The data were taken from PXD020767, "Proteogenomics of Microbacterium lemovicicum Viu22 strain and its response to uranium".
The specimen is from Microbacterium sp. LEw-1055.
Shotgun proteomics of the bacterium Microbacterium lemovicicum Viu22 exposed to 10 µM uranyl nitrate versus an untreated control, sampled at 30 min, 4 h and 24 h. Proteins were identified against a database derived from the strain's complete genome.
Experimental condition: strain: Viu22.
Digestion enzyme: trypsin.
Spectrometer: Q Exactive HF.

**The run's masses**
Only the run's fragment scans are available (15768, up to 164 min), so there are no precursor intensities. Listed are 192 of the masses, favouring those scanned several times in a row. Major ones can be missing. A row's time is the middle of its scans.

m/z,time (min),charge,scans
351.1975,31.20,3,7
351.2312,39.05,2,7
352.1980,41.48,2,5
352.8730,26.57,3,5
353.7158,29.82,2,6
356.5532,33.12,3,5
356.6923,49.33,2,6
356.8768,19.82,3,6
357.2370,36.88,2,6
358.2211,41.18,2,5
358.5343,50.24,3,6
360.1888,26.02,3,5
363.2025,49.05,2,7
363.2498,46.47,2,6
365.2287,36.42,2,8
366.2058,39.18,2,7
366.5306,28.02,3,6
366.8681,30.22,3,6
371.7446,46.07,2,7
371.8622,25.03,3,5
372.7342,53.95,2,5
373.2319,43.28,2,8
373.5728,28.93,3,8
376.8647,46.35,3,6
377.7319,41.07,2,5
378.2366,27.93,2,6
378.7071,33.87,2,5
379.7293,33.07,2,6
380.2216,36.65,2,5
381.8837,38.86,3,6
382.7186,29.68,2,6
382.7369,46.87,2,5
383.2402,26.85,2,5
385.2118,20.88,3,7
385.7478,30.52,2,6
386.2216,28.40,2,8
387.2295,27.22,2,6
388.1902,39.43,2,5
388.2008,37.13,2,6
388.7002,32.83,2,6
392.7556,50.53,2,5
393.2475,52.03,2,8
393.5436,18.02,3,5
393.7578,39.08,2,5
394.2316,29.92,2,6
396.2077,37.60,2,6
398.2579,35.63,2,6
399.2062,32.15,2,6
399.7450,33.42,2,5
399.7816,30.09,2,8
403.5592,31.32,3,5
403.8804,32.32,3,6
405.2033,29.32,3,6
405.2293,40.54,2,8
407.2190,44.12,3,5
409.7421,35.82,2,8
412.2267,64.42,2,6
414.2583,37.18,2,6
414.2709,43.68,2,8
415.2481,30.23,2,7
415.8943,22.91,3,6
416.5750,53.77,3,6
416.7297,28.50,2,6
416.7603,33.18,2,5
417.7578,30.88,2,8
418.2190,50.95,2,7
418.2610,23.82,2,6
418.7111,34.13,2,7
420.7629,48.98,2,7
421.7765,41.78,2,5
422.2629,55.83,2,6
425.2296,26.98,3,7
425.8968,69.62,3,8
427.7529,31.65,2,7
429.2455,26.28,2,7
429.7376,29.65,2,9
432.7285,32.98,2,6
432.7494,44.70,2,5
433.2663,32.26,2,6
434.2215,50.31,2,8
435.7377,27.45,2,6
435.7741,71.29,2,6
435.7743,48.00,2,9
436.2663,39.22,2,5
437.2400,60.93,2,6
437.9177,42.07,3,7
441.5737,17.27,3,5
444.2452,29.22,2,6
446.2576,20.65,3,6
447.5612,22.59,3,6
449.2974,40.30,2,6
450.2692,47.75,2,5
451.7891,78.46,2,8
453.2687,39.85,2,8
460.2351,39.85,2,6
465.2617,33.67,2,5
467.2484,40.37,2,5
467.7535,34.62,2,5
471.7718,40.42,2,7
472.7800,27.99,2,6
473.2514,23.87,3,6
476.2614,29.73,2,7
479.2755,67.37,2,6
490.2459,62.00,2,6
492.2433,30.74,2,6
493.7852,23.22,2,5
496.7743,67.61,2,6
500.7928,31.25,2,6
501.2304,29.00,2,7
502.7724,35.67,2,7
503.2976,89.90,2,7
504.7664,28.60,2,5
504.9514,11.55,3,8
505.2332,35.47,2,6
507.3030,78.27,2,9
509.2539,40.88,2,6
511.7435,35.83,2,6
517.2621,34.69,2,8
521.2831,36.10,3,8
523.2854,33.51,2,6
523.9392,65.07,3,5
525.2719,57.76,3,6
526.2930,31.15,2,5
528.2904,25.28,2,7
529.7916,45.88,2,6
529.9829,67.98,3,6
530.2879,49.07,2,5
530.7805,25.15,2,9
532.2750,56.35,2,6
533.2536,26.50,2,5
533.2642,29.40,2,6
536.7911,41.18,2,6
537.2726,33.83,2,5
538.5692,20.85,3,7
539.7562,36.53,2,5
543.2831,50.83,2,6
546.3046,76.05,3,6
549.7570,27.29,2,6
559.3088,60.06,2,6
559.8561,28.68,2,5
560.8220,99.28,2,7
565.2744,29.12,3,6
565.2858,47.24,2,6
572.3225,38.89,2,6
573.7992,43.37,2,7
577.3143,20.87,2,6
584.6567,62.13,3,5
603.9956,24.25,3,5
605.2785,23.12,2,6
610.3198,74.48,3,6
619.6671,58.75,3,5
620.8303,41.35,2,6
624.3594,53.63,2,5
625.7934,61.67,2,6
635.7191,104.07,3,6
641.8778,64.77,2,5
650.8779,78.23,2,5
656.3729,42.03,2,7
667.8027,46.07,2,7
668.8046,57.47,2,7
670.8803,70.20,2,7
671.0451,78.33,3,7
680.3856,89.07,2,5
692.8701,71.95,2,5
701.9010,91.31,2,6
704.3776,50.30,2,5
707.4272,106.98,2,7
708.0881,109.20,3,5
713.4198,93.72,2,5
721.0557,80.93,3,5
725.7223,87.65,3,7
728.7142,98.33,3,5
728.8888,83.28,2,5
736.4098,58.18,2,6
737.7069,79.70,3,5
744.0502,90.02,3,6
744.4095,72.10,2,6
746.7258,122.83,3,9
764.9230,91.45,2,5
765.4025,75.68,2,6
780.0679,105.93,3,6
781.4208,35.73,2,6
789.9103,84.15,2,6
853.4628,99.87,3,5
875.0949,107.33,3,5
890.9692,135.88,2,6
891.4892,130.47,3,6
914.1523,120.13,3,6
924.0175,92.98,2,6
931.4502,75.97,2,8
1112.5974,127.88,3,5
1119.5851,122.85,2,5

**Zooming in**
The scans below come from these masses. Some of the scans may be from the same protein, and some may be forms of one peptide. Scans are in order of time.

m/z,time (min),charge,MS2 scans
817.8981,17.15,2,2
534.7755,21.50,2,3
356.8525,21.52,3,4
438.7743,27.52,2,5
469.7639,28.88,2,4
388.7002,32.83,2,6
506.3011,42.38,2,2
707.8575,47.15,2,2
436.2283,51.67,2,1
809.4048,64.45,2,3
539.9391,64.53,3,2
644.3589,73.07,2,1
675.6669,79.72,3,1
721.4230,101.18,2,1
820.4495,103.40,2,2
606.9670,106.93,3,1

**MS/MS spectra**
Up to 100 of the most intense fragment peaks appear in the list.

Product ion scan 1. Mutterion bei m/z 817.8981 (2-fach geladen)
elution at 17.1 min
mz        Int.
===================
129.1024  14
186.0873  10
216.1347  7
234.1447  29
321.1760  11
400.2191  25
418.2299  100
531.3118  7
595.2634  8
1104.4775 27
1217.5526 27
Matches:
  NANSAHHDSVALPSSK: fairly confident, 90%
Peak labels: y1-H2O 129.1024; b2 186.0873; y2-H2O 216.1347; y2 234.1447; y3 321.1760; y4-H2O 400.2191; y4 418.2299; y5 531.3118; b6 595.2634; b11 1104.4775; b12 1217.5526

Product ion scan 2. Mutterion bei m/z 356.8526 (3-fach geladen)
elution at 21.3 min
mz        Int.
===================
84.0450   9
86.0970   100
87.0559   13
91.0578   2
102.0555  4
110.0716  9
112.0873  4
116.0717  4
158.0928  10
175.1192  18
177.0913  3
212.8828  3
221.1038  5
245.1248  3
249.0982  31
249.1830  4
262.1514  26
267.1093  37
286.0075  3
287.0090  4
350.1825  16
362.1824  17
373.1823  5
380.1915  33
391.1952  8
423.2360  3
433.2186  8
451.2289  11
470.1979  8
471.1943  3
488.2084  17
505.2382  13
Matches:
  EHLAINESR: confident, 99%
Peak labels: E-H2O immonium 84.0450; L/I immonium 86.0970; N immonium 87.0559; a1 102.0555; H immonium 110.0716; R-NH3 immonium 112.0873; y1-NH3 158.0928; y1 175.1192; y2-NH3 245.1248; b2-H2O 249.0982; y2 262.1514; b2 267.1093; b3-H2O 362.1824; y3-H2O 373.1823; b3 380.1915; y3 391.1952; a4 423.2360; b4-H2O 433.2186; b4 451.2289; y4-NH3 488.2084; y4 505.2382

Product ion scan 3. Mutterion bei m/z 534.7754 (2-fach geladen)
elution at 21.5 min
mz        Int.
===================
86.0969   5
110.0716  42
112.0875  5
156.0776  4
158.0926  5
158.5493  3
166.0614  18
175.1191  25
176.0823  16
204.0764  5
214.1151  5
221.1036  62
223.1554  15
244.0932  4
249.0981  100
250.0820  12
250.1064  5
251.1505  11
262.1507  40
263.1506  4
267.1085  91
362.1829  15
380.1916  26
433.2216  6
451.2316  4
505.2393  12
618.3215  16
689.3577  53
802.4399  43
The same neutral mass as scan 2, at another charge and at about the same time. Shared peaks include that scan's b2, b3, b4, y1, y2 and y4.
Matches:
  EHLAINESR: confident, 99%
Peak labels: L/I immonium 86.0969; H immonium 110.0716; R-NH3 immonium 112.0875; y1-NH3 158.0926; y1 175.1191; int. HL-CO 223.1554; int. NE 244.0932; b2-H2O 249.0981; int. HL 251.1505; y2 262.1507; b2 267.1085; b3-H2O 362.1829; b3 380.1916; b4-H2O 433.2216; b4 451.2316; y4 505.2393; y5 618.3215; y6 689.3577; y7 802.4399

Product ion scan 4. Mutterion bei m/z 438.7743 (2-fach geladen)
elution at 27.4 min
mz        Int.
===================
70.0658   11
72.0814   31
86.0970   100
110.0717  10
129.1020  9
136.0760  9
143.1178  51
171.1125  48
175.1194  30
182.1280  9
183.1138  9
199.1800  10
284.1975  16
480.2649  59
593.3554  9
Matches:
  AVILPAHR: fairly confident, 95%
Source protein: Carbamoyl phosphate synthase large chain (carB, A0A147F5A9, Microbacterium testaceum)
Peak labels: P immonium 70.0658; V immonium 72.0814; L/I immonium 86.0970; H immonium 110.0717; a2 143.1178; b2 171.1125; y1 175.1194; b3 284.1975; y4 480.2649; y5 593.3554

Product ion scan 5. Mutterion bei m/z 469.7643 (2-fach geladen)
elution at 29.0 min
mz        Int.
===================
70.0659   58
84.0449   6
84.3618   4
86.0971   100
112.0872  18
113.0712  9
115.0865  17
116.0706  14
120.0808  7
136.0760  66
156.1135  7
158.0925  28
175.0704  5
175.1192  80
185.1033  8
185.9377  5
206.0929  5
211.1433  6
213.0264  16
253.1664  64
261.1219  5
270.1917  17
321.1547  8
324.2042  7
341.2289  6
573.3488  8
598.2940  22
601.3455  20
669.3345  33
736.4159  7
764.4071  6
Matches:
  IRAPYYR: fairly confident, 95%
Source protein: Small ribosomal subunit protein bS16 (rpsP, A0A147F7A3, Microbacterium testaceum)
Peak labels: P immonium 70.0659; L/I immonium 86.0971; R-NH3 immonium 112.0872; Y immonium 136.0760; y1-NH3 158.0925; y1 175.1192; b2-NH3 253.1664; int. PY 261.1219; b2 270.1917; y2-NH3 321.1547; b3-NH3 324.2042; b3 341.2289; a5 573.3488; y4 598.2940; b5 601.3455; y5 669.3345; a6 736.4159; b6 764.4071

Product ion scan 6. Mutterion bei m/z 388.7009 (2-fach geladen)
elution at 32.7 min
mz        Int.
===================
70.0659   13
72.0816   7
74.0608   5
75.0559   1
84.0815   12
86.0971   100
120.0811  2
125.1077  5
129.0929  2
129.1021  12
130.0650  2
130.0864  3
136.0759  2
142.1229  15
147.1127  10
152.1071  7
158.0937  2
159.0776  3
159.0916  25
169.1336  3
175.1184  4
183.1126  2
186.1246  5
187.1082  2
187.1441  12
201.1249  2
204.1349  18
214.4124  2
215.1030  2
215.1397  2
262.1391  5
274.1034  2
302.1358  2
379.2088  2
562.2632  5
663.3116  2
Matches:
  LTGDWGK: fairly confident, 85%
  ITGDWGK: doubtful, 10%
Mass alone cannot separate the I and L versions.
Source protein: Small ribosomal subunit protein bS16 (rpsP, A0A147F7A3, Microbacterium testaceum)
Peak labels, taking the likeliest candidate: T immonium 74.0608; K-NH3 immonium 84.0815; L/I immonium 86.0971; y1-H2O 129.1021; y1-NH3 130.0864; y1 147.1127; int. TG 159.0776; W immonium 159.0916; y2-H2O 186.1246; y2-NH3 187.1082; a2 187.1441; y2 204.1349; b2 215.1397; int. TGD 274.1034; y5 562.2632; y6 663.3116

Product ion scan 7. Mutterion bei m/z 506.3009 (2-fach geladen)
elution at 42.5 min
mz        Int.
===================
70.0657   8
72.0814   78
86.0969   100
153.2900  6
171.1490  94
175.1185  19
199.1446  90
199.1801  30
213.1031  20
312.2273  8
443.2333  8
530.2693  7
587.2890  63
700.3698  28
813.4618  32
Matches:
  VVIIGSGPNR: confident, 99%
Source protein: Carbamoyl phosphate synthase large chain (carB, A0A147F5A9, Microbacterium testaceum)
Peak labels: P immonium 70.0657; V immonium 72.0814; L/I immonium 86.0969; a2 171.1490; y1 175.1185; b2 199.1446; b3 312.2273; y4 443.2333; y5 530.2693; y6 587.2890; y7 700.3698; y8 813.4618

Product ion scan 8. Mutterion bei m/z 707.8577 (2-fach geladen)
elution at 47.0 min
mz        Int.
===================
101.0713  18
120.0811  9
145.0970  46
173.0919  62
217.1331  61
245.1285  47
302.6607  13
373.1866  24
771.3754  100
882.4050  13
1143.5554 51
Matches:
  TAVPFQPAEQNGR: fairly confident, 90%
Peak labels: Q immonium 101.0713; F immonium 120.0811; a2 145.0970; b2 173.0919; int. PF-CO 217.1331; int. PF 245.1285; int. PFQ 373.1866; y7 771.3754; y8-NH3 882.4050; y10 1143.5554

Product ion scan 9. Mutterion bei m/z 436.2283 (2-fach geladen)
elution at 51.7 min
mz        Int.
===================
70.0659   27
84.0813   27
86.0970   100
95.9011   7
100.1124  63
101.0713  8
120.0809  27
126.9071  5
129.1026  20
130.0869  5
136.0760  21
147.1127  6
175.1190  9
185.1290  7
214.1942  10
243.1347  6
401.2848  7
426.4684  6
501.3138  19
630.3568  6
Matches: no confident match

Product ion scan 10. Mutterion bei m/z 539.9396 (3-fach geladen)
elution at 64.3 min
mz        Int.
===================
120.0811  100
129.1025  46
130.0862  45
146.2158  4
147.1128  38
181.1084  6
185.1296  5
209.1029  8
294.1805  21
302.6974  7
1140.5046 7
Matches:
  HADRDEPFTALAFK: fairly confident, 90%
Peak labels: F immonium 120.0811; y1-H2O 129.1025; y1-NH3 130.0862; y1 147.1128; a2 181.1084; int. AL 185.1296; b2 209.1029; y2 294.1805; b10 1140.5046

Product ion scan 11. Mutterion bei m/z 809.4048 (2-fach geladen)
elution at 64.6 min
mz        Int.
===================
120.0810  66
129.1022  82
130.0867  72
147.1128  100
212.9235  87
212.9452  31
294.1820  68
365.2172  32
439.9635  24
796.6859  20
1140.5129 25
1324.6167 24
The same neutral mass as scan 10, at another charge and at about the same time. Recurring here: that scan's b10, y1 and y2.
Matches:
  HADRDEPFTALAFK: fairly confident, 90%
Peak labels: F immonium 120.0810; y1-H2O 129.1022; y1-NH3 130.0867; y1 147.1128; y2 294.1820; y3 365.2172; b10 1140.5129; b12 1324.6167

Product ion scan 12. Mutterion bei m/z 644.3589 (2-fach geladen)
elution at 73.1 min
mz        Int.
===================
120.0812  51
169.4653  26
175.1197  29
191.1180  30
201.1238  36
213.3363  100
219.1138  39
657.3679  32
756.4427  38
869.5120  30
Matches:
  AFAELVVPNTAR: fairly confident, 90%
Peak labels: F immonium 120.0812; y1 175.1197; a2 191.1180; b2 219.1138; y6 657.3679; y7 756.4427; y8 869.5120

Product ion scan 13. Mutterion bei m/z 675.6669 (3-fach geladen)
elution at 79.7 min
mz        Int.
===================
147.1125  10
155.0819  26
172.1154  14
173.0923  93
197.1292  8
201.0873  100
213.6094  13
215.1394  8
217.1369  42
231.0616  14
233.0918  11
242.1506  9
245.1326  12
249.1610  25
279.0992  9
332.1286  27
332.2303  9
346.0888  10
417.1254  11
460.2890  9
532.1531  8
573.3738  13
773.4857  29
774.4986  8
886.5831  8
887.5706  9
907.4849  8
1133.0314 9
Matches:
  AEMLYDDDADLSIIQGKK: fairly confident, 90%
Peak labels: y1 147.1125; a2 173.0923; b2 201.0873; int. ML-CO 217.1369; int. DD 231.0616; int. IQ 242.1506; int. ML 245.1326; int. YD 279.0992; b3 332.1286; y3 332.2303; int. DDD 346.0888; int. DDDA 417.1254; y4 460.2890; y5 573.3738; y7 773.4857; y8 886.5831

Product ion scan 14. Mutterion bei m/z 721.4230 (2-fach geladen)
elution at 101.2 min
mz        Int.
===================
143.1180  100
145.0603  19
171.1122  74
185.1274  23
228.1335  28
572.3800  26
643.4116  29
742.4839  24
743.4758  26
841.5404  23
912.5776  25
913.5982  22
Matches:
  GLGSSGAAVVAGLLAAK: fairly confident, 90%
Peak labels: a2 143.1180; int. GS 145.0603; b2 171.1122; int. LA 185.1274; b3 228.1335; y6 572.3800; y7 643.4116; y8 742.4839; y9 841.5404; y10 912.5776

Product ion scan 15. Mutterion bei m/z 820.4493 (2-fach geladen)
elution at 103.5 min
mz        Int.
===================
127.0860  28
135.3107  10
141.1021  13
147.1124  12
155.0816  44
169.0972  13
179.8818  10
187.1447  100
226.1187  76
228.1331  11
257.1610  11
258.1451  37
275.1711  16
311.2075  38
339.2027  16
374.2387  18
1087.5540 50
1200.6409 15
Matches:
  TIGPALGDELDALVQK: fairly confident, 90%
Peak labels: int. GP-CO 127.0860; int. PA-CO 141.1021; y1 147.1124; int. GP 155.0816; int. PA 169.0972; a2 187.1447; int. GPA 226.1187; int. VQ 228.1331; y2-H2O 257.1610; y2-NH3 258.1451; y2 275.1711; int. IGPA 339.2027; y3 374.2387; y10 1087.5540; y11 1200.6409

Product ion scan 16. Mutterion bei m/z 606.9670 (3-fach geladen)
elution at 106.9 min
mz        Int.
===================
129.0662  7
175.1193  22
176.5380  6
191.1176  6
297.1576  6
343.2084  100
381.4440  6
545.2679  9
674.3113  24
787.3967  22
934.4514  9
Matches:
  AGASVEEAVAFLESDPAR: fairly confident, 90%
Peak labels: b2 129.0662; y1 175.1193; y3 343.2084; y5 545.2679; y6 674.3113; y7 787.3967

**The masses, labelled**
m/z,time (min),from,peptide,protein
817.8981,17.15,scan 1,NANSAHHDSVALPSSK,-
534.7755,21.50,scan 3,EHLAINESR,-
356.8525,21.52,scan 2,EHLAINESR,-
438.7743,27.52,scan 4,AVILPAHR,carB
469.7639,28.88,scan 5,IRAPYYR,rpsP
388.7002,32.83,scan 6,LTGDWGK,rpsP
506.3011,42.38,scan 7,VVIIGSGPNR,carB
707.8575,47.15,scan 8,TAVPFQPAEQNGR,-
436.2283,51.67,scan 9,not assigned,-
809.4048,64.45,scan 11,HADRDEPFTALAFK,-
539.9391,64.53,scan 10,HADRDEPFTALAFK,-
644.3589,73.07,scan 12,AFAELVVPNTAR,-
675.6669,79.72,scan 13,AEMLYDDDADLSIIQGKK,-
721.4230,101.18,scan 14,GLGSSGAAVVAGLLAAK,-
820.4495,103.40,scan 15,TIGPALGDELDALVQK,-
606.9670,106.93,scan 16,AGASVEEAVAFLESDPAR,-

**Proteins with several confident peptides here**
- Scans 4 and 7: 2 peptides of Carbamoyl phosphate synthase large chain (carB, A0A147F5A9, Microbacterium testaceum). These scans cover residues 555-564 and 970-977 of its 1095 residues.
- Scans 5 and 6: 2 peptides of Small ribosomal subunit protein bS16 (rpsP, A0A147F7A3, Microbacterium testaceum). These scans cover residues 13-19 and 76-82 of its 138 residues.